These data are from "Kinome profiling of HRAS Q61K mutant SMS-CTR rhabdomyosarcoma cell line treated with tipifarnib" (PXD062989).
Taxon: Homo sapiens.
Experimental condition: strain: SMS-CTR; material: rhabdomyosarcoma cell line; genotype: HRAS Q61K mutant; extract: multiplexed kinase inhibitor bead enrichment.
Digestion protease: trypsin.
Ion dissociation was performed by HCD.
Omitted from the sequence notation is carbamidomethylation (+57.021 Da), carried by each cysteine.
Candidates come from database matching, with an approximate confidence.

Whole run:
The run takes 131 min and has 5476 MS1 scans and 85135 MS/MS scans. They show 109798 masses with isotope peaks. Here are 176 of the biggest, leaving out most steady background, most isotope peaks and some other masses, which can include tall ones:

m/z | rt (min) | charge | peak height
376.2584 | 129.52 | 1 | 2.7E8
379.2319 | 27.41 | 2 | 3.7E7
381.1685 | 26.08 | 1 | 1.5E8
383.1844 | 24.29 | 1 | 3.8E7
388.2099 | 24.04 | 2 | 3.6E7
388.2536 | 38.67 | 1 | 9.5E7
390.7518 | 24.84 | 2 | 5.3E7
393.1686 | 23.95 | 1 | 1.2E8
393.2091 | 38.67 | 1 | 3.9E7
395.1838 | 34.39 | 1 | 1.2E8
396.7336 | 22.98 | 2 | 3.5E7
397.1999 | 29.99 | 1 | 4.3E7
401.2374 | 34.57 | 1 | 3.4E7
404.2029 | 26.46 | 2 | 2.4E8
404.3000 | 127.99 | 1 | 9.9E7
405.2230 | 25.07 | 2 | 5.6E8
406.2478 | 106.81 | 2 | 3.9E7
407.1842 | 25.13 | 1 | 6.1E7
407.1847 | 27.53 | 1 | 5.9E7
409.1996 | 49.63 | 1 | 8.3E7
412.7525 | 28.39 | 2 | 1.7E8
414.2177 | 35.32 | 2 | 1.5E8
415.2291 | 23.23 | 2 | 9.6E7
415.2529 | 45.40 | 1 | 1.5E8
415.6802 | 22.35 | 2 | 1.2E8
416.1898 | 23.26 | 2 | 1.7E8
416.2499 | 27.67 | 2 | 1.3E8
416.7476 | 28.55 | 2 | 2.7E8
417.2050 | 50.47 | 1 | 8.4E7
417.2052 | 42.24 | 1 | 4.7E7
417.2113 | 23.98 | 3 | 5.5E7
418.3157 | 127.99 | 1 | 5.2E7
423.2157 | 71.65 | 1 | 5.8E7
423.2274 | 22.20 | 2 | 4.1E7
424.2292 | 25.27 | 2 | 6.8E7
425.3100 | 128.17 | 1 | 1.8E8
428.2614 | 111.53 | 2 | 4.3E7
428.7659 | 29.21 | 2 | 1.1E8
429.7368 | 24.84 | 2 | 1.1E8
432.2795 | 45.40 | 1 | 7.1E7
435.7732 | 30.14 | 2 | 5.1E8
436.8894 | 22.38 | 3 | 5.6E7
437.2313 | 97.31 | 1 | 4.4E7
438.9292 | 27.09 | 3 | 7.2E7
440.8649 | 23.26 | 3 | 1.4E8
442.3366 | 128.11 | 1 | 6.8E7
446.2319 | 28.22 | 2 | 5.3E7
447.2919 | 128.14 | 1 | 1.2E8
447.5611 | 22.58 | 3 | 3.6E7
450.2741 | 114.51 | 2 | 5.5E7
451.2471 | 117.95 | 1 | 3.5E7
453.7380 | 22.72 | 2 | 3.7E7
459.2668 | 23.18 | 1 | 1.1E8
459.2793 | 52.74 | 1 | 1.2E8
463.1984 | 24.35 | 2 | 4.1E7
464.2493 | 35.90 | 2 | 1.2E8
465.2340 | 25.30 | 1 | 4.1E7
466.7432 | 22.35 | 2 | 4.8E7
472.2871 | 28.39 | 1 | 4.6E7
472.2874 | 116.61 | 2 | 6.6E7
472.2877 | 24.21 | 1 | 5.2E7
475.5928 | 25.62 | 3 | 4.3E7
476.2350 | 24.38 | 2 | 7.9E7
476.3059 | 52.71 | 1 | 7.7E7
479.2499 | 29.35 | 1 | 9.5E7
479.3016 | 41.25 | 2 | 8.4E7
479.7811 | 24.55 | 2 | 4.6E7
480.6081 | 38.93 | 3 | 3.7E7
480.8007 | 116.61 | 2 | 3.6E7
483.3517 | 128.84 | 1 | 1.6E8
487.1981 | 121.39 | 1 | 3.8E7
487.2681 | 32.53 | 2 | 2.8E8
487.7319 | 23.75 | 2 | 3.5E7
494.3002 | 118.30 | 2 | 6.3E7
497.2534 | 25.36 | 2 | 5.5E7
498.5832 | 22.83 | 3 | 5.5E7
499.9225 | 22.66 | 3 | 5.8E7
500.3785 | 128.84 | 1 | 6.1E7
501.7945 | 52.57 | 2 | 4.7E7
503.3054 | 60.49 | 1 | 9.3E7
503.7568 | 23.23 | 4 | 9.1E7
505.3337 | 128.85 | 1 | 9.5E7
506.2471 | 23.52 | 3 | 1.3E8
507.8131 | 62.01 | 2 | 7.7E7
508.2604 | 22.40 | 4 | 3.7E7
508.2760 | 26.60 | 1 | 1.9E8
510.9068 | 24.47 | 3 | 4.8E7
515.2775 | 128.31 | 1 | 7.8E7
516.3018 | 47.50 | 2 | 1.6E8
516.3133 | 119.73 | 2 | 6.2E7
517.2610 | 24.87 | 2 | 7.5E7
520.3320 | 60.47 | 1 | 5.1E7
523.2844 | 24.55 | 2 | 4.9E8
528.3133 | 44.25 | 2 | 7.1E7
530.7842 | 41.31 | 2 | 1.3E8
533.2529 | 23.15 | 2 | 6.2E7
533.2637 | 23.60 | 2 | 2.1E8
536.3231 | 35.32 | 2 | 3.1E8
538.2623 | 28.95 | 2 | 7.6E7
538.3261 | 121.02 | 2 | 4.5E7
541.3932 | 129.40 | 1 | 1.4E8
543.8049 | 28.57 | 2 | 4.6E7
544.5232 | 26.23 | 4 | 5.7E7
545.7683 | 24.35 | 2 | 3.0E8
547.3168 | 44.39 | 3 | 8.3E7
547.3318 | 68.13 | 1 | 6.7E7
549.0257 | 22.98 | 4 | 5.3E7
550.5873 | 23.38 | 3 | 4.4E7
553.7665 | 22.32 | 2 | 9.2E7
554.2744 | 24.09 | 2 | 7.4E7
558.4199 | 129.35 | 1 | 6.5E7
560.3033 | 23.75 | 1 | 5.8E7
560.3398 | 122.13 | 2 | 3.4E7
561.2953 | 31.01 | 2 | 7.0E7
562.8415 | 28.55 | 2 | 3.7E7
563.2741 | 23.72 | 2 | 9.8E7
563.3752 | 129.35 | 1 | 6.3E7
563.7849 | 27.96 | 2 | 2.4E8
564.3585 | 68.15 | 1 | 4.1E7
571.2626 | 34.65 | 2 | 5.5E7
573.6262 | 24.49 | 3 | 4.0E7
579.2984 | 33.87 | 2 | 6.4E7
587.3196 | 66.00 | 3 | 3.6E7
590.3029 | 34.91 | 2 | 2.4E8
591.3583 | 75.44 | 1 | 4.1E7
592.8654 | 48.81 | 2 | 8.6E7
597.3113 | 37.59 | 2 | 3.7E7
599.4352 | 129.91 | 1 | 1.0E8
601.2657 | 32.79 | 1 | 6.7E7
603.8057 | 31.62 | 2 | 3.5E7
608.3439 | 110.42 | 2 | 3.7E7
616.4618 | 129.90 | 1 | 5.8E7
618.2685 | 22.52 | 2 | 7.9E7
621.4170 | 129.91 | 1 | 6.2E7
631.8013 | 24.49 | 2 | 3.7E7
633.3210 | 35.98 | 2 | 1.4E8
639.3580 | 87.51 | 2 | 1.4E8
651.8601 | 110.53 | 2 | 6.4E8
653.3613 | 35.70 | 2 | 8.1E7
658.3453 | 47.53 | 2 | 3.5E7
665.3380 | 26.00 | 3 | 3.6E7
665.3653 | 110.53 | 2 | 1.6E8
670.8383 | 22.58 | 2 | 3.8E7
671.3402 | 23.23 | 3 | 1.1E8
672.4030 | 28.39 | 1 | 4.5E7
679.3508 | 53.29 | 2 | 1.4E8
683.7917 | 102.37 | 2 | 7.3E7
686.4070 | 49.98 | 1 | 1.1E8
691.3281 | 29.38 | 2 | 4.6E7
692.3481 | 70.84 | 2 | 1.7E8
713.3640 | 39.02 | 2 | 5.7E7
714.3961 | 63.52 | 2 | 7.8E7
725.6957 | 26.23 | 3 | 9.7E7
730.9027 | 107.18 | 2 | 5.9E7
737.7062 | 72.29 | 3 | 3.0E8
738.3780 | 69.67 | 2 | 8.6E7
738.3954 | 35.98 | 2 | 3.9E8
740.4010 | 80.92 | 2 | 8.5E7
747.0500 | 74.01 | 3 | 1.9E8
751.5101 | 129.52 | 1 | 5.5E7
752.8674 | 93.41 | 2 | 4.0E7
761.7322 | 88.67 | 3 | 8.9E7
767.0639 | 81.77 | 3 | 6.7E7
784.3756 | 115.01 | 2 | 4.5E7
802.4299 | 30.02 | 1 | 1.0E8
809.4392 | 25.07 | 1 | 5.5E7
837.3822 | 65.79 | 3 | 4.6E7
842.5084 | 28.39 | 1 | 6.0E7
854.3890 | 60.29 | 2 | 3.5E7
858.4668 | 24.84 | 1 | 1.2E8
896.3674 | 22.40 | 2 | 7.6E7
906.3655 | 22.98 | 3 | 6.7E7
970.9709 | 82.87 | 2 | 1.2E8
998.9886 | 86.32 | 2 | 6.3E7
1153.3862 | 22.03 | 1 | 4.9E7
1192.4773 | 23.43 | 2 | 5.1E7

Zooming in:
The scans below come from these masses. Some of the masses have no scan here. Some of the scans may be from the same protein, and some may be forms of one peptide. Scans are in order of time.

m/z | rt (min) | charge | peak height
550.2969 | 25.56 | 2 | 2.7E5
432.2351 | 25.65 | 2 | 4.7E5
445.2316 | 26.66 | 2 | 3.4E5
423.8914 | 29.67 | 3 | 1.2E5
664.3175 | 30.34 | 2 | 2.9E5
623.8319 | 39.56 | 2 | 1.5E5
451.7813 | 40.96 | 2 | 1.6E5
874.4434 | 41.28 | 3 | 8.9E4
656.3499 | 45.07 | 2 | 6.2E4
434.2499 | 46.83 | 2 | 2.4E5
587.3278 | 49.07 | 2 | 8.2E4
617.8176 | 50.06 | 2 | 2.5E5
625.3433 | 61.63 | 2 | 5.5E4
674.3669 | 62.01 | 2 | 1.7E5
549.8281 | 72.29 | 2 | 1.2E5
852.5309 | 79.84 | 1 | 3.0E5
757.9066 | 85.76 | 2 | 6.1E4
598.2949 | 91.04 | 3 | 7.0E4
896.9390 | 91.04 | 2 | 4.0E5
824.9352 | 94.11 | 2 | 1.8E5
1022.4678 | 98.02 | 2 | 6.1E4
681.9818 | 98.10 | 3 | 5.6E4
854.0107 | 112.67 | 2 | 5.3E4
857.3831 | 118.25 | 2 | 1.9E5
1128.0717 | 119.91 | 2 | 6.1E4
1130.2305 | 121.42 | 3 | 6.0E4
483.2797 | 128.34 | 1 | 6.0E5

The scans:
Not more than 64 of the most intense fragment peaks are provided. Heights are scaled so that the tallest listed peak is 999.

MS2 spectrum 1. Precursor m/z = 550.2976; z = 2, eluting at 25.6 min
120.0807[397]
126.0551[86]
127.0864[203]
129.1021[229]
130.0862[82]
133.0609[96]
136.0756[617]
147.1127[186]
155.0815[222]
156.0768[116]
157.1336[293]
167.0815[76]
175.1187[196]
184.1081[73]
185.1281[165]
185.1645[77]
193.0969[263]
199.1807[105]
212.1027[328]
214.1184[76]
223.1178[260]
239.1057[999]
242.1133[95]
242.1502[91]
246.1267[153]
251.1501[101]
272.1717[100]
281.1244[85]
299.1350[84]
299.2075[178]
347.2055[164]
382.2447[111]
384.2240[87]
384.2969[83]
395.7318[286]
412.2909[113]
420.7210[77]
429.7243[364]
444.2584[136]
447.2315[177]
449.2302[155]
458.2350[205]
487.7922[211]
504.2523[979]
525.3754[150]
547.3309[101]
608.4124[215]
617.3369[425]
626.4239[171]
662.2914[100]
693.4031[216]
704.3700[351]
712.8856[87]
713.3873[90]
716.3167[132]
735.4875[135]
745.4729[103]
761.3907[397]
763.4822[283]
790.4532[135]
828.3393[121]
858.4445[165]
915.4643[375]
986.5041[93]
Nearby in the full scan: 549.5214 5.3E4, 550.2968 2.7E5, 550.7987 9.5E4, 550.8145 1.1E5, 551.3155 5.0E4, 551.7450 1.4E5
Interpreted peaks:
| m/z | ion |
|---|---|
| 175.1187 | y1 |
| 447.2315 | y5 |
| 504.2523 | y6 |
| 617.3369 | y7 |
| 704.3700 | y8 |
| 761.3907 | y9 |
| 858.4445 | y10 |
| 429.7243 | y10++ |
| 915.4643 | y11 |
| 458.2350 | y11++ |
| 986.5041 | y12 |
| 185.1281 | b2 |
| 242.1502 | b3 |
| 420.7210 | y10-H2O++ |
| 449.2302 | y11-H2O++ |
| 157.1336 | a2 |
| 212.1027 | int(GPG) |
| 242.1133 | int(PGS) |
| 299.1350 | int(GPGS) |
Match: LAGPGSLGGASGR
Confidence: 99%
Other contenders: none

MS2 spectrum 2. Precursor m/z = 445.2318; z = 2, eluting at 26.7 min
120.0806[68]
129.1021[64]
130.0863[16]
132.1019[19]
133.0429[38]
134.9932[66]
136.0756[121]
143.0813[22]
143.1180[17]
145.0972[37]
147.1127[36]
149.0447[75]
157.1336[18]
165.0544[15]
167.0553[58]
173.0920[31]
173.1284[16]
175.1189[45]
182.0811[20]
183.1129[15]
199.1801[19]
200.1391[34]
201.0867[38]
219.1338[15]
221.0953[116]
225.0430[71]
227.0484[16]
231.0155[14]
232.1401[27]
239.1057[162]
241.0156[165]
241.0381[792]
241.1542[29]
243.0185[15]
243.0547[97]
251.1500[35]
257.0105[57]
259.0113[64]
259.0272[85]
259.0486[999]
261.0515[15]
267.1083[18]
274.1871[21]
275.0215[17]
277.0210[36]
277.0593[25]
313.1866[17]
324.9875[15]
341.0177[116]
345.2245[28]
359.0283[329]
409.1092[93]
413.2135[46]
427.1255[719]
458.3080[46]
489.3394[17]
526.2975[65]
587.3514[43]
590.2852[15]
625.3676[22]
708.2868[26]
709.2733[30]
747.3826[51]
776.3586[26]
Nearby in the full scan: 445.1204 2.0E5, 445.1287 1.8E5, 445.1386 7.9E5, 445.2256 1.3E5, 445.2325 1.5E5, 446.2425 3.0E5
Interpreted peaks:
| m/z | ion |
|---|---|
| 175.1189 | y1 |
| 232.1401 | y2 |
| 345.2245 | y3 |
| 458.3080 | y4 |
| 587.3514 | y5 |
| 747.3826 | y6 |
| 143.0813 | b2 |
| 133.0429 | C(cam) immonium |
Match: AACELLGR
Confidence: 90%
Other contenders: none

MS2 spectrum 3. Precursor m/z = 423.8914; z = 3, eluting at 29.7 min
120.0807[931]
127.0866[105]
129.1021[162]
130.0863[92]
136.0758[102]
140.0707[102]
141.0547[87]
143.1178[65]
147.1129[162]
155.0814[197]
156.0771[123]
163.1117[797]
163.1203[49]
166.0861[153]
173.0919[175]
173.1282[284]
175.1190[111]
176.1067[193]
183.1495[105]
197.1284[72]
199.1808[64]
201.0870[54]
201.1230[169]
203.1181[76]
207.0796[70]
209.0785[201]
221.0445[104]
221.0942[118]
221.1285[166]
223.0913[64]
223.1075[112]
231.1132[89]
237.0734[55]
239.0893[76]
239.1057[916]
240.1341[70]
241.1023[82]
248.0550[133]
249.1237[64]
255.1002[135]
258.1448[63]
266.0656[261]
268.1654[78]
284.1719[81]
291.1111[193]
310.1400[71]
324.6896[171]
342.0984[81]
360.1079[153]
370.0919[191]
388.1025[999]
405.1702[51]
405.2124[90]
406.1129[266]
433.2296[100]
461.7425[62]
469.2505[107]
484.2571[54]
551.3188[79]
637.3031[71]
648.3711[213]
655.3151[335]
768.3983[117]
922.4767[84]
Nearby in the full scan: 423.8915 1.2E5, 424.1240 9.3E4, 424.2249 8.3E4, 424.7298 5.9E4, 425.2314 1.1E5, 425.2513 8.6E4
Interpreted peaks:
| m/z | ion |
|---|---|
| 147.1129 | y1 |
| 284.1719 | y2 |
| 469.2505 | y5 |
| 655.3151 | y7 |
| 768.3983 | y8 |
| 433.2296 | y9++ |
| 922.4767 | y10 |
| 461.7425 | y10++ |
| 249.1237 | b2 |
| 405.2124 | b4 |
| 129.1021 | y1-H2O |
| 130.0863 | y1-NH3 |
| 637.3031 | y7-H2O |
| 231.1132 | b2-H2O |
| 484.2571 | b5-H2O |
| 221.1285 | a2 |
| 240.1341 | int(TVG-H2O) |
| 258.1448 | int(TVG) |
| 268.1654 | int(GPL) |
| 120.0807 | F immonium |
Match: FTVGPLGEGGAHK
Confidence: 99%
Other contenders: none

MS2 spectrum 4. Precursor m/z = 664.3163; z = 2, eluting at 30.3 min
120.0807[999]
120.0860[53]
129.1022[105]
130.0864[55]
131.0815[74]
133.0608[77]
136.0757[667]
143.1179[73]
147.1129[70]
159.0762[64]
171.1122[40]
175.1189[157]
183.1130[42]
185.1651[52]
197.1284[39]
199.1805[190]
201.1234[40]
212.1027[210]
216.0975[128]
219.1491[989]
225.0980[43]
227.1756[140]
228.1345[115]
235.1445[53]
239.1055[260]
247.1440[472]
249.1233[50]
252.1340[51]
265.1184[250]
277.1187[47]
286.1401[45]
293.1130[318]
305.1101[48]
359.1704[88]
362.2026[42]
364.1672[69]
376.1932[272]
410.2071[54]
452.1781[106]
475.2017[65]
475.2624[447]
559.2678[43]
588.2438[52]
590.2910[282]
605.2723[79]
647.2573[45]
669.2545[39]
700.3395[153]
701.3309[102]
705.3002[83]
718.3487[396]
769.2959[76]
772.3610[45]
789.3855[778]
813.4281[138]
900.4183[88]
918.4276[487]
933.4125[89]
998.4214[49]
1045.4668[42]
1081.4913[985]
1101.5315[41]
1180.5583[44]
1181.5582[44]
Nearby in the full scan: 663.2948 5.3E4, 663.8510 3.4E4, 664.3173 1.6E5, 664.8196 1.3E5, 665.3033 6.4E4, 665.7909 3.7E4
Interpreted peaks:
| m/z | ion |
|---|---|
| 175.1189 | y1 |
| 376.1932 | y4 |
| 475.2624 | y5 |
| 590.2910 | y6 |
| 718.3487 | y7 |
| 789.3855 | y8 |
| 918.4276 | y9 |
| 1081.4913 | y10 |
| 1180.5583 | y11 |
| 247.1440 | b2 |
| 410.2071 | b3 |
| 359.1704 | y4-NH3 |
| 700.3395 | y7-H2O |
| 772.3610 | y8-NH3 |
| 900.4183 | y9-H2O |
| 219.1491 | a2 |
| 265.1184 | int(YE-CO) |
| 293.1130 | int(YE) |
| 120.0807 | F immonium |
| 136.0757 | Y immonium |
| 1181.5582 | y11 13C |
Match: FVYEAQDVGSGR
Confidence: 99%
Other contenders: none

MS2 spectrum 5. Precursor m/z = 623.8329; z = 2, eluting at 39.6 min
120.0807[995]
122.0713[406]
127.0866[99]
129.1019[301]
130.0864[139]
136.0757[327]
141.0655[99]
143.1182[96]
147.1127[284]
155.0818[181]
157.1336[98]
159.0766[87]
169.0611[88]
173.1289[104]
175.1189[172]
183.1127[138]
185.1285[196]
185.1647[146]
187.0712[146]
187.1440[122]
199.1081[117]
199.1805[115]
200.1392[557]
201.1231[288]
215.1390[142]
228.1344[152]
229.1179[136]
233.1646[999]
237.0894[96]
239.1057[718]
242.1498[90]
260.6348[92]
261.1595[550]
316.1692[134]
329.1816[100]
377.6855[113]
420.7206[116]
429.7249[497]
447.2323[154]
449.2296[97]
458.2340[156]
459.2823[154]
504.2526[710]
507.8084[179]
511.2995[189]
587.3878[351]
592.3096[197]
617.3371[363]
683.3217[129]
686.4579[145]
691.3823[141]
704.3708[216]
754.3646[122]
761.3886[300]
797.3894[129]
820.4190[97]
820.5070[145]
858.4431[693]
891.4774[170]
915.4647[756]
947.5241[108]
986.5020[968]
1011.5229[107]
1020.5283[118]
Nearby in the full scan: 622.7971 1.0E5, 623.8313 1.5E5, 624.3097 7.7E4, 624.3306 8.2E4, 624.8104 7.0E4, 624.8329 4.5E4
Against scan 1, this peptide measures about 147.07 Da heavier. Shared peaks include that scan's y7, y8, y9, y10, y10++, y11, y11++ and y12.
Interpreted peaks:
| m/z | ion |
|---|---|
| 175.1189 | y1 |
| 447.2323 | y5 |
| 504.2526 | y6 |
| 617.3371 | y7 |
| 704.3708 | y8 |
| 761.3886 | y9 |
| 858.4431 | y10 |
| 429.7249 | y10++ |
| 915.4647 | y11 |
| 458.2340 | y11++ |
| 986.5020 | y12 |
| 261.1595 | b2 |
| 420.7206 | y10-H2O++ |
| 449.2296 | y11-H2O++ |
| 233.1646 | a2 |
| 127.0866 | int(GP-CO) |
| 141.0655 | int(AS-H2O) |
| 155.0818 | int(GP) |
| 157.1336 | int(LA-CO) |
| 159.0766 | int(AS) |
| 173.1289 | int(SL-CO) |
| 183.1127 | int(SL-H2O) |
| 185.1285 | int(LA) |
| 201.1231 | int(SL) |
| 228.1344 | int(LGG) |
| 242.1498 | int(LAG) |
| 120.0807 | F immonium |
Match: FLAGPGSLGGASGR
Confidence: 99%
Other contenders: none

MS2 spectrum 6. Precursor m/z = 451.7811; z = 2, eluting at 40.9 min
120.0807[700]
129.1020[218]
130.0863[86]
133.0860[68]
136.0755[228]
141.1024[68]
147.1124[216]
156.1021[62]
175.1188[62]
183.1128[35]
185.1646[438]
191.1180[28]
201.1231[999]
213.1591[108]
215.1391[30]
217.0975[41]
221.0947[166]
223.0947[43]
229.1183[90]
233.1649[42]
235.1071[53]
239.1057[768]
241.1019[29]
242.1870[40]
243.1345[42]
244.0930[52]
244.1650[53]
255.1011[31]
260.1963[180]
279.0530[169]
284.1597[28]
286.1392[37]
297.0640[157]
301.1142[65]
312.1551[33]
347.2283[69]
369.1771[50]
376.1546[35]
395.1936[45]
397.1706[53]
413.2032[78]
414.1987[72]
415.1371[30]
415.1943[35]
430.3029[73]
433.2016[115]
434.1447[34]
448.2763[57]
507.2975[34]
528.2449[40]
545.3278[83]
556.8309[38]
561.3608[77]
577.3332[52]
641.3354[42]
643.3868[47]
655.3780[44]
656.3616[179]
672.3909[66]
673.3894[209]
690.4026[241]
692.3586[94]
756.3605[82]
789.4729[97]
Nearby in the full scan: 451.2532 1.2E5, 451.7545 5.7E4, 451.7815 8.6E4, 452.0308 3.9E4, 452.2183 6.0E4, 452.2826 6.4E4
Interpreted peaks:
| m/z | ion |
|---|---|
| 147.1124 | y1 |
| 260.1963 | y2 |
| 347.2283 | y3 |
| 448.2763 | y4 |
| 561.3608 | y5 |
| 690.4026 | y6 |
| 789.4729 | y7 |
| 213.1591 | b2 |
| 129.1020 | y1-H2O |
| 130.0863 | y1-NH3 |
| 242.1870 | y2-H2O |
| 672.3909 | y6-H2O |
| 185.1646 | a2 |
Match: LVELTSLK
Confidence: 99%
Other contenders: none

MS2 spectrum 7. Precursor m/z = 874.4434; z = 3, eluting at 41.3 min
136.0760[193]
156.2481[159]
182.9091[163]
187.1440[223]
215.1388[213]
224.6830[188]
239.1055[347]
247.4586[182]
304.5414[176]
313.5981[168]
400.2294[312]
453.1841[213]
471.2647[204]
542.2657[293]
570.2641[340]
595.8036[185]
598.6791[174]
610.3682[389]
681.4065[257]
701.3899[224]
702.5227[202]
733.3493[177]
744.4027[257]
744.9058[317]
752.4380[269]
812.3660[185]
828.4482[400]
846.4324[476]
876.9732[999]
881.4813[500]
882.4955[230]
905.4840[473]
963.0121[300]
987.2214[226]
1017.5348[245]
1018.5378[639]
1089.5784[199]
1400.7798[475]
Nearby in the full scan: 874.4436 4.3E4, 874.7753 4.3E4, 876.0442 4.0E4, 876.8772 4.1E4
Interpreted peaks:
| m/z | ion |
|---|---|
| 400.2294 | y4 |
| 610.3682 | y6 |
| 681.4065 | y7 |
| 752.4380 | y8 |
| 881.4813 | y9 |
| 1018.5378 | y10 |
| 1089.5784 | y11 |
| 1400.7798 | y14 |
| 744.4027 | y15++ |
| 828.4482 | y17++ |
| 876.9732 | y18++ |
| 905.4840 | y19++ |
| 570.2641 | b9 |
| 812.3660 | b11 |
| 1017.5348 | y21-H2O++ |
| 453.1841 | b8-H2O |
| 542.2657 | a9 |
| 187.1440 | int(TL-CO) |
| 215.1388 | int(TL) |
| 744.9058 | y15++ 13C |
Match: AGGGGGGGVQNGPPASPTLAHEAAPLPAGR
Confidence: 90%
Other contenders: none

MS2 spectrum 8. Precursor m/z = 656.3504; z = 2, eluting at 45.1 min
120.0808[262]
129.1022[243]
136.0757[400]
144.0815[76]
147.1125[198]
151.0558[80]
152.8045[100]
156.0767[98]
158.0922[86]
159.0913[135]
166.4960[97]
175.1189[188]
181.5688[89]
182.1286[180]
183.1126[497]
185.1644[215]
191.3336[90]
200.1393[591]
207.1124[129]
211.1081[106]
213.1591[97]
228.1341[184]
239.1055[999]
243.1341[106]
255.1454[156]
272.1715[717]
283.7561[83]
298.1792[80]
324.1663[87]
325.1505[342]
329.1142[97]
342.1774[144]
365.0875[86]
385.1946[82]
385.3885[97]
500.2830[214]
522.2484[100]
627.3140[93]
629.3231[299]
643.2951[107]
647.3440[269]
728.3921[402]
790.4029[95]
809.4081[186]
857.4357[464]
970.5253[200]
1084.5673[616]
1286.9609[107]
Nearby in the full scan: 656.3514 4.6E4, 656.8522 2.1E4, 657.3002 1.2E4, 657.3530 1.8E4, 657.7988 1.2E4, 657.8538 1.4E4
Interpreted peaks:
| m/z | ion |
|---|---|
| 175.1189 | y1 |
| 272.1715 | y2 |
| 500.2830 | y4 |
| 629.3231 | y5 |
| 728.3921 | y6 |
| 857.4357 | y7 |
| 970.5253 | y8 |
| 1084.5673 | y9 |
| 228.1341 | b2 |
| 342.1774 | b3 |
| 158.0922 | y1-NH3 |
| 255.1454 | y2-NH3 |
| 211.1081 | b2-NH3 |
| 324.1663 | b3-H2O |
| 325.1505 | b3-NH3 |
| 200.1393 | a2 |
| 647.3440 | precursor-H2O++ |
| 243.1341 | int(LE) |
Match: QVNLEVEVEPR
Confidence: 99%
Other contenders: none

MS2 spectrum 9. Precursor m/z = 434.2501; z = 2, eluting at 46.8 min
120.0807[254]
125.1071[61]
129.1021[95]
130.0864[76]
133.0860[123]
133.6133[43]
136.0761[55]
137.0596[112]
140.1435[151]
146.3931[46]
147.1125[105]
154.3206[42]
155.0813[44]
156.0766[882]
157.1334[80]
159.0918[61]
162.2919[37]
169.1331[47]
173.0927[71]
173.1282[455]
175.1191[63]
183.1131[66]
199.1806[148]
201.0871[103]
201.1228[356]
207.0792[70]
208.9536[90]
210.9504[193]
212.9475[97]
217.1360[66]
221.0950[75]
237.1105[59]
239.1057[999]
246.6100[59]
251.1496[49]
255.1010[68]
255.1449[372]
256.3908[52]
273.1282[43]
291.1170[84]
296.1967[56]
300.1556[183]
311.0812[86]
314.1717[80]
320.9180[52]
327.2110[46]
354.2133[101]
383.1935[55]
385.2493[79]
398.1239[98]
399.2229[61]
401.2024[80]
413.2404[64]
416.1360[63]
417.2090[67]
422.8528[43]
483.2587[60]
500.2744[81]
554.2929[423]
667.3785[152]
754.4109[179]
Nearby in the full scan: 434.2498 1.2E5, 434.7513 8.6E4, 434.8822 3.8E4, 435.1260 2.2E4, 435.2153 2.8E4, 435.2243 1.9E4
Interpreted peaks:
| m/z | ion |
|---|---|
| 156.0766 | y1 |
| 255.1449 | y2 |
| 354.2133 | y3 |
| 483.2587 | y4 |
| 554.2929 | y5 |
| 667.3785 | y6 |
| 754.4109 | y7 |
| 201.1228 | b2 |
| 385.2493 | b4 |
| 183.1131 | b2-H2O |
| 296.1967 | b3-H2O |
| 173.1282 | a2 |
| 300.1556 | int(AEV) |
| 314.1717 | int(IAE) |
| 399.2229 | int(AEVV) |
| 401.2024 | int(SIAE) |
| 413.2404 | int(IAEV) |
Match: LSIAEVVH
Confidence: 99%
Other contenders: none

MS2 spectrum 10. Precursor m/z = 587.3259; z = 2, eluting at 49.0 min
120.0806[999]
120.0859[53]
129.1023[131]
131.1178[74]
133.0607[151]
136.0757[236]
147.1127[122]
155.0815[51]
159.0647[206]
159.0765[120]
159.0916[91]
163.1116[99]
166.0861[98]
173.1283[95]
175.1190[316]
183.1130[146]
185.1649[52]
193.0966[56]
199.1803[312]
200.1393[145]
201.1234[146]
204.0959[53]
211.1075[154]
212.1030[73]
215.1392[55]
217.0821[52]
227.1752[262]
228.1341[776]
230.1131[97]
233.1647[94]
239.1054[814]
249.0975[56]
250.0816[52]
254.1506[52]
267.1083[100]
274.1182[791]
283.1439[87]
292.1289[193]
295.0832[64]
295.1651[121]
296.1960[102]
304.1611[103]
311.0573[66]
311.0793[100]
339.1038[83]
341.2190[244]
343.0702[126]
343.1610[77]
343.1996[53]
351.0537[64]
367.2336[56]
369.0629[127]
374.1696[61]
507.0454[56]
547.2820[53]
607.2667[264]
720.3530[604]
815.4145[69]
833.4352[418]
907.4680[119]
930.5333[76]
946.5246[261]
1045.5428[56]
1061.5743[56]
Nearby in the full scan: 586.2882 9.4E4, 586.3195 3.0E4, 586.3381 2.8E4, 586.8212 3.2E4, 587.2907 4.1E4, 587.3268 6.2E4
Interpreted peaks:
| m/z | ion |
|---|---|
| 175.1190 | y1 |
| 607.2667 | y5 |
| 720.3530 | y6 |
| 833.4352 | y7 |
| 946.5246 | y8 |
| 228.1341 | b2 |
| 341.2190 | b3 |
| 374.1696 | y3-NH3 |
| 211.1075 | b2-NH3 |
| 200.1393 | a2 |
Match: INIILSETDR
Confidence: 99%
Other contenders: none

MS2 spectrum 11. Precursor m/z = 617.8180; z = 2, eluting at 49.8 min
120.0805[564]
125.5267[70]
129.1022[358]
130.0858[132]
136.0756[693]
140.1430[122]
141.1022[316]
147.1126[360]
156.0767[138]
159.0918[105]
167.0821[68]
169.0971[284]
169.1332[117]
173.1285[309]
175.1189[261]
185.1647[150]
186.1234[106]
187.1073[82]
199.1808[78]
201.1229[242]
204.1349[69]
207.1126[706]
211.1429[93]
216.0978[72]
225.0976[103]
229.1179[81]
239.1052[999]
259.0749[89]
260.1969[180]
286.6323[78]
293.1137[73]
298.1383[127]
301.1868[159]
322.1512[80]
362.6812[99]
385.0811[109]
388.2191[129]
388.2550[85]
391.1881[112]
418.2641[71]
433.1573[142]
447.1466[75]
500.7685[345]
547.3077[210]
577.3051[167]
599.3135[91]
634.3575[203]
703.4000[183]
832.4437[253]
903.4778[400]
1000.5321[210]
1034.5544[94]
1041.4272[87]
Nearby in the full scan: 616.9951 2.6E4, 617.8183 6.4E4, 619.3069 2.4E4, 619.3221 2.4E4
Interpreted peaks:
| m/z | ion |
|---|---|
| 147.1126 | y1 |
| 260.1969 | y2 |
| 418.2641 | y4 |
| 547.3077 | y5 |
| 703.4000 | y7 |
| 832.4437 | y8 |
| 903.4778 | y9 |
| 1000.5321 | y10 |
| 500.7685 | y10++ |
| 129.1022 | y1-H2O |
| 130.0858 | y1-NH3 |
| 207.1126 | a2 |
| 298.1383 | int(PAE) |
| 120.0805 | F immonium |
Match: SFPAEGVESALK
Confidence: 99%
Other contenders: none

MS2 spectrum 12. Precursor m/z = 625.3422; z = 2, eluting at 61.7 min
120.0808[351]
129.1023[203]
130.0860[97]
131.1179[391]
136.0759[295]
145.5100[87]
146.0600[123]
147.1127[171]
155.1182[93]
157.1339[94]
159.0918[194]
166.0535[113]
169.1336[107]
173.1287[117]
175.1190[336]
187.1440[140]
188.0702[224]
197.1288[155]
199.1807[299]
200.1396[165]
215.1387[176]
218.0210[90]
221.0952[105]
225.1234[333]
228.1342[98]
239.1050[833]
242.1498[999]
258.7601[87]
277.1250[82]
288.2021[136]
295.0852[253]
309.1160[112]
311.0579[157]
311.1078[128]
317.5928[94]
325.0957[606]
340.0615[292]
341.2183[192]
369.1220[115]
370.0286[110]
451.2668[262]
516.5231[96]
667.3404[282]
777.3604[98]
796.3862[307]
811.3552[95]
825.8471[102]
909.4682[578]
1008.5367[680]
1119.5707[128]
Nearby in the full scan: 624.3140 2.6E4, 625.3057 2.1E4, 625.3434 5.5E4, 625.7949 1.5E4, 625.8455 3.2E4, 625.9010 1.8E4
Interpreted peaks:
| m/z | ion |
|---|---|
| 175.1190 | y1 |
| 451.2668 | y3 |
| 667.3404 | y5 |
| 796.3862 | y6 |
| 909.4682 | y7 |
| 1008.5367 | y8 |
| 242.1498 | b2 |
| 341.2183 | b3 |
| 1119.5707 | y9-NH3 |
| 225.1234 | b2-NH3 |
| 136.0759 | Y immonium |
Match: LQVLETDLYR
Confidence: 99%
Other contenders: none

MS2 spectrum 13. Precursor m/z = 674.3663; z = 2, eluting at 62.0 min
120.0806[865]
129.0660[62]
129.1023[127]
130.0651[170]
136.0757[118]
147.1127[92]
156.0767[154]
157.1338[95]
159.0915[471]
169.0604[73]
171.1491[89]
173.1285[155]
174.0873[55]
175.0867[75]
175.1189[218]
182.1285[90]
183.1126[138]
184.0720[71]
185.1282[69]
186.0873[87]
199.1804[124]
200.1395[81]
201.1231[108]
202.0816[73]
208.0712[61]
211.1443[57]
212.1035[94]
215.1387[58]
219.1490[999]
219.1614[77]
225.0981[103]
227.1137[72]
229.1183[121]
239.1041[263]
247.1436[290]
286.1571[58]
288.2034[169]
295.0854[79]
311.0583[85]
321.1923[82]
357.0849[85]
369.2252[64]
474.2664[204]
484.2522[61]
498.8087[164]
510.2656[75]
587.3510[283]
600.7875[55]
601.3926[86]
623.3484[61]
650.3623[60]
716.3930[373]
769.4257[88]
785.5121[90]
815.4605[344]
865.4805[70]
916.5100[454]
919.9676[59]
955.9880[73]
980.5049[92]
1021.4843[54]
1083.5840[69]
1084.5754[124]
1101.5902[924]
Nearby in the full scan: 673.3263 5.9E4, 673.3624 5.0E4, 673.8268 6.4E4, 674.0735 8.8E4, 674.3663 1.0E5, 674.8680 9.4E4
Interpreted peaks:
| m/z | ion |
|---|---|
| 175.1189 | y1 |
| 288.2034 | y2 |
| 474.2664 | y4 |
| 587.3510 | y5 |
| 716.3930 | y6 |
| 815.4605 | y7 |
| 916.5100 | y8 |
| 1101.5902 | y10 |
| 247.1436 | b2 |
| 1083.5840 | y10-H2O |
| 286.1571 | b3-H2O |
| 219.1490 | a2 |
| 173.1285 | int(TV-CO) |
| 183.1126 | int(TV-H2O) |
| 186.0873 | int(GQ) |
| 201.1231 | int(TV) |
| 229.1183 | int(VE) |
| 120.0806 | F immonium |
Match: FVGQTVELGELR
Confidence: 99%
Other contenders: none

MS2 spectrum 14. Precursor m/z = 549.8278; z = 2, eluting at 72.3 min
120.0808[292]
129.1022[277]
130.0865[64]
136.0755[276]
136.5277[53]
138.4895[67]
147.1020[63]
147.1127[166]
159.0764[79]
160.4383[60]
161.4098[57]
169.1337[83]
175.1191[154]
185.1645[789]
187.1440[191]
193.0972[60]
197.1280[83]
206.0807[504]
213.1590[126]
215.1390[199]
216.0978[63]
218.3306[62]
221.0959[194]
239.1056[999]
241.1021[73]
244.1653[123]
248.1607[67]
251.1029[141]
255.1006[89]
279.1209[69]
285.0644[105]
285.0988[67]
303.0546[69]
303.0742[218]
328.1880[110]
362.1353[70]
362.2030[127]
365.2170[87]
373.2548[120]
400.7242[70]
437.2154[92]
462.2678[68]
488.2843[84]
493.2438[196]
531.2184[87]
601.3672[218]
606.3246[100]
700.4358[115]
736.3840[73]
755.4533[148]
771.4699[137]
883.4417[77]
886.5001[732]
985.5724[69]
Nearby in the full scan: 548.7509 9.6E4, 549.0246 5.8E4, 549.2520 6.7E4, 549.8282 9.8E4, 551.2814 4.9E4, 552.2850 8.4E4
Interpreted peaks:
| m/z | ion |
|---|---|
| 175.1191 | y1 |
| 373.2548 | y3 |
| 488.2843 | y4 |
| 601.3672 | y5 |
| 700.4358 | y6 |
| 771.4699 | y7 |
| 886.5001 | y8 |
| 985.5724 | y9 |
| 213.1590 | b2 |
| 328.1880 | b3 |
| 185.1645 | a2 |
Match: LVDAVLDVVR
Confidence: 99%
Other contenders: none

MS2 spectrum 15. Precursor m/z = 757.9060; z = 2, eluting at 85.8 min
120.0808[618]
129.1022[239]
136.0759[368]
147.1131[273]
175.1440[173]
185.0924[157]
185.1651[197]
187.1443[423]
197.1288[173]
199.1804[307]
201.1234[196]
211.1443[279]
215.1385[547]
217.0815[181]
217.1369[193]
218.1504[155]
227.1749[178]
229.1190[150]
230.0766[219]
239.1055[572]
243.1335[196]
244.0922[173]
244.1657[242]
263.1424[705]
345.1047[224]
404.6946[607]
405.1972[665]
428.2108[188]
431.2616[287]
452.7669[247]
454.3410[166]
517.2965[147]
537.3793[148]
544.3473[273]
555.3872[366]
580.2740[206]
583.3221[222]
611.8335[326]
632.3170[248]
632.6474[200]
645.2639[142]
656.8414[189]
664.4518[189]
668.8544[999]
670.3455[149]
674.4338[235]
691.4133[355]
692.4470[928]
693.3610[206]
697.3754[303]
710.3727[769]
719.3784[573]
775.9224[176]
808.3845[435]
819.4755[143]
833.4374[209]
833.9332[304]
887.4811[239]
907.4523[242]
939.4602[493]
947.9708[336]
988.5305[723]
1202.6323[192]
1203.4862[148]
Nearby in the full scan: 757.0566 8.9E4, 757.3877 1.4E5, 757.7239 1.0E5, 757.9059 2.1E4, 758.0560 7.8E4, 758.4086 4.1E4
Interpreted peaks:
| m/z | ion |
|---|---|
| 147.1131 | y1 |
| 218.1504 | y2 |
| 517.2965 | y5 |
| 887.4811 | y9 |
| 988.5305 | y10 |
| 1202.6323 | y12 |
| 428.2108 | b4 |
| 129.1022 | y1-H2O |
| 201.1234 | y2-NH3 |
| 656.8414 | y13-H2O++ |
Match: LAQDVTGALEDALAK
Confidence: 90%
Other contenders: none

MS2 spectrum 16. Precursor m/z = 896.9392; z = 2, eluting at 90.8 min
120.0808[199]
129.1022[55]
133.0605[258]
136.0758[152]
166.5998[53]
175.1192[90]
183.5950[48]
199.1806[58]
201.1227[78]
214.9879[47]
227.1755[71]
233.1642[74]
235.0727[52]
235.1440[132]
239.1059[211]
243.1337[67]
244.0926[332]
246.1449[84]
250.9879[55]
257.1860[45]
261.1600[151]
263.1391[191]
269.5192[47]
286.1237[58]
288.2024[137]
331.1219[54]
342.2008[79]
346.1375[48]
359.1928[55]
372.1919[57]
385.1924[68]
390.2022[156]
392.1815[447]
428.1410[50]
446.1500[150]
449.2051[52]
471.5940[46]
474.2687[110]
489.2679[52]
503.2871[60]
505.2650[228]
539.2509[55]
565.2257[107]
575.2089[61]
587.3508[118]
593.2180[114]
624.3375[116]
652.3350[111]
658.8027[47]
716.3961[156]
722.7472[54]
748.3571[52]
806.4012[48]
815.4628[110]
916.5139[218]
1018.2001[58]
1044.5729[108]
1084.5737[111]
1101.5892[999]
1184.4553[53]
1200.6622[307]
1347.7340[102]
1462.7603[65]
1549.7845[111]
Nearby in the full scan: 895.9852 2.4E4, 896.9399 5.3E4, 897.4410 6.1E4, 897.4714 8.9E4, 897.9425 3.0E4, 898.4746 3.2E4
Compared with scan 13, the neutral mass is about 445.15 Da heavier. The peaks in common include that scan's y1, y2, y4, y5, y6, y7, y8 and y10.
Interpreted peaks:
| m/z | ion |
|---|---|
| 175.1192 | y1 |
| 288.2024 | y2 |
| 474.2687 | y4 |
| 587.3508 | y5 |
| 716.3961 | y6 |
| 815.4628 | y7 |
| 916.5139 | y8 |
| 1044.5729 | y9 |
| 1101.5892 | y10 |
| 1200.6622 | y11 |
| 1347.7340 | y12 |
| 1462.7603 | y13 |
| 1549.7845 | y14 |
| 244.0926 | b2 |
| 331.1219 | b3 |
| 446.1500 | b4 |
| 593.2180 | b5 |
| 1084.5737 | y10-NH3 |
| 428.1410 | b4-H2O |
| 575.2089 | b5-H2O |
| 565.2257 | a5 |
| 201.1227 | int(TV) |
| 243.1337 | int(EL) |
| 342.2008 | int(VEL) |
| 449.2051 | int(SDFV) |
| 120.0808 | F immonium |
Match: DQSDFVGQTVELGELR
Confidence: 99%
Other contenders: none

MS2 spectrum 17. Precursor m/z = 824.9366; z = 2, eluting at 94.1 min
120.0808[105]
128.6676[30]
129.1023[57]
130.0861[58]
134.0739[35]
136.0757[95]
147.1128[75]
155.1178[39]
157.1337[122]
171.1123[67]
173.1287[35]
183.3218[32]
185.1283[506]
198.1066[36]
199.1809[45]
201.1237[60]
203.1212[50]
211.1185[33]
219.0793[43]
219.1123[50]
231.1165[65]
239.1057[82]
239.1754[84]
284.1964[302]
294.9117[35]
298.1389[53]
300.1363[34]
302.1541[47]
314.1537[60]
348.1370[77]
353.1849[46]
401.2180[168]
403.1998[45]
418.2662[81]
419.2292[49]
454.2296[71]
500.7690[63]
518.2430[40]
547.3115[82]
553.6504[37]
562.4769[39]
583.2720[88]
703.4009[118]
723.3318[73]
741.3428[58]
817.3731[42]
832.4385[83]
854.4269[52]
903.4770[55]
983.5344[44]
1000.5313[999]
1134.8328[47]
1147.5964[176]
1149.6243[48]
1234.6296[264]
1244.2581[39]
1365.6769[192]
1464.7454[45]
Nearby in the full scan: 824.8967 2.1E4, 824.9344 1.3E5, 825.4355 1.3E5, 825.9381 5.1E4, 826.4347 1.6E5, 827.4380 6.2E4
Against scan 11, the neutral mass is about 414.24 Da heavier. Shared peaks include that scan's y1, y4, y5, y7, y8, y9, y10 and y10++.
Interpreted peaks:
| m/z | ion |
|---|---|
| 147.1128 | y1 |
| 418.2662 | y4 |
| 547.3115 | y5 |
| 703.4009 | y7 |
| 832.4385 | y8 |
| 903.4770 | y9 |
| 1000.5313 | y10 |
| 500.7690 | y10++ |
| 1147.5964 | y11 |
| 1234.6296 | y12 |
| 1365.6769 | y13 |
| 1464.7454 | y14 |
| 185.1283 | b2 |
| 284.1964 | b3 |
| 129.1023 | y1-H2O |
| 130.0861 | y1-NH3 |
| 157.1337 | a2 |
| 171.1123 | int(AV) |
| 203.1212 | int(VM-CO) |
| 219.0793 | int(MS) |
| 231.1165 | int(VM) |
| 298.1389 | int(PAE) |
| 302.1541 | int(AVM) |
| 403.1998 | int(SFPA) |
| 454.2296 | int(PAEGV) |
| 583.2720 | int(PAEGVE) |
| 120.0808 | F immonium |
Match: IAVMSFPAEGVESALK
Confidence: 99%
Other contenders: none

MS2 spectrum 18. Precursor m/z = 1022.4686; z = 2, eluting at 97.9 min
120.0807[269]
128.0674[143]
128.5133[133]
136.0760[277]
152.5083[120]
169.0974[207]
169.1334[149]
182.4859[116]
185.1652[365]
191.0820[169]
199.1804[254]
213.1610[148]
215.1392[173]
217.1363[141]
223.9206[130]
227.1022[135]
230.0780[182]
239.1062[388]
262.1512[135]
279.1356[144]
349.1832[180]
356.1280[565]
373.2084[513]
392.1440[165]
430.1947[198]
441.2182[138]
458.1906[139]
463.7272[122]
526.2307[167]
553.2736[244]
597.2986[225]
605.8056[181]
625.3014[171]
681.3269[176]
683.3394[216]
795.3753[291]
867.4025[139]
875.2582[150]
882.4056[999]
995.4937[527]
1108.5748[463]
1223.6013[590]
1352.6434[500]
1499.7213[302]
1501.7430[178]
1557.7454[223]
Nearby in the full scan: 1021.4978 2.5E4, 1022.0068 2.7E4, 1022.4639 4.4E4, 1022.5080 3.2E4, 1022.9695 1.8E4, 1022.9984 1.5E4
Interpreted peaks:
| m/z | ion |
|---|---|
| 262.1512 | y2 |
| 349.1832 | y3 |
| 553.2736 | y5 |
| 681.3269 | y6 |
| 795.3753 | y7 |
| 882.4056 | y8 |
| 995.4937 | y9 |
| 1108.5748 | y10 |
| 1223.6013 | y11 |
| 1352.6434 | y12 |
| 1499.7213 | y13 |
| 430.1947 | b4 |
| 169.0974 | b2-H2O |
| 230.0780 | int(ND) |
| 392.1440 | int(DFE) |
| 120.0807 | F immonium |
Match: VSENDFEDLLSNQGFSSR
Confidence: 99%
Other contenders: none

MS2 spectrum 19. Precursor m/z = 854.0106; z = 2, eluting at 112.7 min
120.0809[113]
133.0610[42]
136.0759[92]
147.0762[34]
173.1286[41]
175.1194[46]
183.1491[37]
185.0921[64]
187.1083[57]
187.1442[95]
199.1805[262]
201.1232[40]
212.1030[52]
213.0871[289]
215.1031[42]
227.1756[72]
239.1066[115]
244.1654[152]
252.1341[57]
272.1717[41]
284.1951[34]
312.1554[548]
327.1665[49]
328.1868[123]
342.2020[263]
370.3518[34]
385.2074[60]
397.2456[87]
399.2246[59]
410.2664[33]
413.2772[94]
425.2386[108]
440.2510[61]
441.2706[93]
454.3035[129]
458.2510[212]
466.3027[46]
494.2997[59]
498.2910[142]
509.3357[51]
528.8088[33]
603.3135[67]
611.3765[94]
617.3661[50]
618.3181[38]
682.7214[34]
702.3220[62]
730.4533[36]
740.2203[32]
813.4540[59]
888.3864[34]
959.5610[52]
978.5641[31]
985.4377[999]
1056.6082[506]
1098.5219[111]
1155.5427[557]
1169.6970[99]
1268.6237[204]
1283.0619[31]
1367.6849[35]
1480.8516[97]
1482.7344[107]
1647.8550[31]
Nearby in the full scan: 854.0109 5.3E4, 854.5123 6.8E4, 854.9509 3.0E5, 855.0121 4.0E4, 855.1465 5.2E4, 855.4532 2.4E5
Interpreted peaks:
| m/z | ion |
|---|---|
| 244.1654 | y2 |
| 454.3035 | y4 |
| 617.3661 | y5 |
| 730.4533 | y6 |
| 959.5610 | y8 |
| 1056.6082 | y9 |
| 528.8088 | y9++ |
| 1169.6970 | y10 |
| 1480.8516 | y13 |
| 227.1756 | b2 |
| 199.1805 | a2 |
| 312.1554 | int(PDV) |
| 327.1665 | int(PTQ) |
| 328.1868 | int(DVL) |
| 425.2386 | int(IPDV) |
| 440.2510 | int(LPTQ) |
| 603.3135 | int(PTQIY) |
| 136.0759 | Y immonium |
Match: LIPDVLPTQIYPLPK
Confidence: 95%
Other contenders: none

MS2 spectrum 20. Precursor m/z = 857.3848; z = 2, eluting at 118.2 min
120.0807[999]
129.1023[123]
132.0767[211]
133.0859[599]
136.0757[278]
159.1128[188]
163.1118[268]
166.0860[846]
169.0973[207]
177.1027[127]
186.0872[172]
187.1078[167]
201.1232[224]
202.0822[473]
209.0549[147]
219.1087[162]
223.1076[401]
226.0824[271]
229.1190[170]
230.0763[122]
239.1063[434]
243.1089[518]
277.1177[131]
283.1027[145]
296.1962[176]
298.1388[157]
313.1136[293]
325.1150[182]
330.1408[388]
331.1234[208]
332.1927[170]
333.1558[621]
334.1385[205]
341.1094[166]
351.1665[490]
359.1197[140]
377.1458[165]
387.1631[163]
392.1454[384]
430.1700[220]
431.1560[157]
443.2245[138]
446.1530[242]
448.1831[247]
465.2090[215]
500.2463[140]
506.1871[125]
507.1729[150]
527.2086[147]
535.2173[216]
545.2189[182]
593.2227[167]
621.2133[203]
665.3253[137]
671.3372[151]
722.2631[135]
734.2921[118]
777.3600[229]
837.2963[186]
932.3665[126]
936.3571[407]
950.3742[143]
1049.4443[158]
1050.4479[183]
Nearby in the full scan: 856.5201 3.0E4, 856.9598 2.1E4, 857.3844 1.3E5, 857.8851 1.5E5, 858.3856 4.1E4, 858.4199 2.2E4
Against scan 18, this peptide measures about 330.17 Da lighter. Moved by the same mass: that scan's y5 to 223.1076 (y2 here), y6 to 351.1665 (y3 here), y7 to 465.2090 (y4 here), y9 to 665.3253 (y6 here).
Interpreted peaks:
| m/z | ion |
|---|---|
| 166.0860 | y1 |
| 223.1076 | y2 |
| 351.1665 | y3 |
| 465.2090 | y4 |
| 665.3253 | y6 |
| 187.1078 | b2 |
| 545.2189 | b5 |
| 936.3571 | b8 |
| 1049.4443 | b9 |
| 333.1558 | y3-H2O |
| 334.1385 | y3-NH3 |
| 448.1831 | y4-NH3 |
| 535.2173 | y5-NH3 |
| 169.0973 | b2-H2O |
| 298.1388 | b3-H2O |
| 527.2086 | b5-H2O |
| 159.1128 | a2 |
| 313.1136 | int(SEN-H2O) |
| 330.1408 | int(SNQ) |
| 331.1234 | int(SEN) |
| 341.1094 | int(END-H2O) |
| 359.1197 | int(END) |
| 377.1458 | int(NDF) |
| 387.1631 | int(SNQG) |
| 392.1454 | int(DFE) |
| 443.2245 | int(LSNQ) |
| 446.1530 | int(SEND) |
| 506.1871 | int(ENDF) |
| 507.1729 | int(DFED) |
| 120.0807 | F immonium |
| 1050.4479 | b9 13C |
Match: VSENDFEDLLSNQGF
Confidence: 99%
Other contenders: none

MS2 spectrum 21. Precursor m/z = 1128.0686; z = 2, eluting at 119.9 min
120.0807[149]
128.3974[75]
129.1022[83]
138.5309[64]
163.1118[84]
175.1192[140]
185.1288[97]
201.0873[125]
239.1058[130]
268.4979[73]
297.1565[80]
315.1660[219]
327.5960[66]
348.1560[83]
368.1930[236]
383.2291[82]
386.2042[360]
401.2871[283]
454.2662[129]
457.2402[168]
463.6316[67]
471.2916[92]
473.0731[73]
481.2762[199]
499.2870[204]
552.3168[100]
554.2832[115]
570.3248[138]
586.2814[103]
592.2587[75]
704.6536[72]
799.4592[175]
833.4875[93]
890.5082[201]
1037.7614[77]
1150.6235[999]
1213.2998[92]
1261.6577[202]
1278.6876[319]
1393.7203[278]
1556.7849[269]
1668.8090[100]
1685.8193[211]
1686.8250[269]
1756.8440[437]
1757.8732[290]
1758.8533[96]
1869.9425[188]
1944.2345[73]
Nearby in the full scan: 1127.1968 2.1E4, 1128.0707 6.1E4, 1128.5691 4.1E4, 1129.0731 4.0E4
Interpreted peaks:
| m/z | ion |
|---|---|
| 175.1192 | y1 |
| 401.2871 | y3 |
| 833.4875 | y7 |
| 890.5082 | y8 |
| 1150.6235 | y10 |
| 1278.6876 | y11 |
| 1393.7203 | y12 |
| 1556.7849 | y13 |
| 1685.8193 | y14 |
| 1756.8440 | y15 |
| 1869.9425 | y16 |
| 315.1660 | b4 |
| 386.2042 | b5 |
| 499.2870 | b6 |
| 570.3248 | b7 |
| 1261.6577 | y11-NH3 |
| 297.1565 | b4-H2O |
| 368.1930 | b5-H2O |
| 481.2762 | b6-H2O |
| 552.3168 | b7-H2O |
| 471.2916 | a6 |
| 185.1288 | int(LA) |
| 201.0873 | int(AE) |
| 120.0807 | F immonium |
| 1686.8250 | y14 13C |
Match: SGGLALAEYDQPYGGFLDILR
Confidence: 99%
Other contenders: none

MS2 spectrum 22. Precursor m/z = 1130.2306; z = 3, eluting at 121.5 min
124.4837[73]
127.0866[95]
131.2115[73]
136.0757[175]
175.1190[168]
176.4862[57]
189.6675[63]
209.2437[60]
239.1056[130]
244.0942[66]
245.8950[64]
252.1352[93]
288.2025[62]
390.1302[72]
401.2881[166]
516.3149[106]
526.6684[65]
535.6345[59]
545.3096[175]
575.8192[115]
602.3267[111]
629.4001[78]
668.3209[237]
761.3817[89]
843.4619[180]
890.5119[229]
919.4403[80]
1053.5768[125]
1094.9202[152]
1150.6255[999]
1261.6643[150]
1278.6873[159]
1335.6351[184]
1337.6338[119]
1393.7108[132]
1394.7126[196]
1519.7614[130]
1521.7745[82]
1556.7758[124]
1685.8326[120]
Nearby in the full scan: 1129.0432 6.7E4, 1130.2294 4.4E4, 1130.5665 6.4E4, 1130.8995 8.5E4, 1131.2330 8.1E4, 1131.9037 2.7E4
Against scan 21, the neutral mass is about 1133.55 Da heavier. Recurring here: scan 21's y1, y3, y8, y10, y11, y12, y13 and y14. Shifted by that mass: scan 21's b5 to 1519.7614 (b18 here).
Interpreted peaks:
| m/z | ion |
|---|---|
| 175.1190 | y1 |
| 288.2025 | y2 |
| 401.2881 | y3 |
| 516.3149 | y4 |
| 629.4001 | y5 |
| 890.5119 | y8 |
| 1053.5768 | y9 |
| 1150.6255 | y10 |
| 575.8192 | y10++ |
| 1278.6873 | y11 |
| 1393.7108 | y12 |
| 1556.7758 | y13 |
| 1685.8326 | y14 |
| 252.1352 | b3 |
| 545.3096 | b6 |
| 602.3267 | b7 |
| 1335.6351 | b16 |
| 1519.7614 | b18 |
| 1261.6643 | y11-NH3 |
| 127.0866 | a2 |
| 244.0942 | int(DQ) |
| 136.0757 | Y immonium |
| 1394.7126 | y12 13C |
Match: GPPPPVGPAGSGYSGGLALAEYDQPYGGFLDILR
Confidence: 99%
Other contenders: none

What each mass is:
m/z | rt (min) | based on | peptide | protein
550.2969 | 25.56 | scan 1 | LAGPGSLGGASGR | GAK
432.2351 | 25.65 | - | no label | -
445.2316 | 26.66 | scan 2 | AACELLGR | APRT
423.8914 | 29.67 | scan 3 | FTVGPLGEGGAHK | FLNC (or a close relative)
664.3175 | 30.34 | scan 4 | FVYEAQDVGSGR | GAK
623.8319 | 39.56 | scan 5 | FLAGPGSLGGASGR | GAK
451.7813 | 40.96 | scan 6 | LVELTSLK | APRT
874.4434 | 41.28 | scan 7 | AGGGGGGGVQNGPPASPTLAHEAAPLPAGR | MARK4
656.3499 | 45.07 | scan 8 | QVNLEVEVEPR | GAK
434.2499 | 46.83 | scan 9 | LSIAEVVH | GAK
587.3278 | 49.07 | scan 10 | INIILSETDR | NIF3L1
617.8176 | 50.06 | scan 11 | SFPAEGVESALK | GAK
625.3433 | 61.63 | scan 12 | LQVLETDLYR | COG8
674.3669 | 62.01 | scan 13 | FVGQTVELGELR | GAK
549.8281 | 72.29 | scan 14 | LVDAVLDVVR | TUBB4A (or a close relative)
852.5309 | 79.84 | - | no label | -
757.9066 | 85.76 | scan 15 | LAQDVTGALEDALAK | COG8
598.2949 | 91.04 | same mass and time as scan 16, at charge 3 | DQSDFVGQTVELGELR | GAK
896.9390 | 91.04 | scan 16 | DQSDFVGQTVELGELR | GAK
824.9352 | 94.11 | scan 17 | IAVMSFPAEGVESALK | GAK
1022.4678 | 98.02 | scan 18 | VSENDFEDLLSNQGFSSR | GAK
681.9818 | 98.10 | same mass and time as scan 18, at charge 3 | VSENDFEDLLSNQGFSSR | GAK
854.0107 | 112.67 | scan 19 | LIPDVLPTQIYPLPK | BMPR2
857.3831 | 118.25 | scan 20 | VSENDFEDLLSNQGF | GAK
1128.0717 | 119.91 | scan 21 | SGGLALAEYDQPYGGFLDILR | GAK
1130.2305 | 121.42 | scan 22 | GPPPPVGPAGSGYSGGLALAEYDQPYGGFLDILR | GAK
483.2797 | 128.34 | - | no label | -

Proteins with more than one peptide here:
- Scans 1, 4, 5, 8, 9, 11, 13, 16, 17, 18, 20, 21 and 22: 13 peptides of Cyclin-G-associated kinase (GAK, O14976). These scans cover residues 10-39, 53-64, 304-311, 346-379, 417-432, 702-712 and 1175-1192 of its 1311 residues.
- Scans 2 and 6: 2 peptides of Adenine phosphoribosyltransferase (APRT, P07741). These scans cover residues 138-145 and 156-163 of its 180 residues.
- Scans 12 and 15: 2 peptides of Conserved oligomeric Golgi complex subunit 8 (COG8, Q96MW5). These scans cover residues 327-336 and 457-471 of its 612 residues.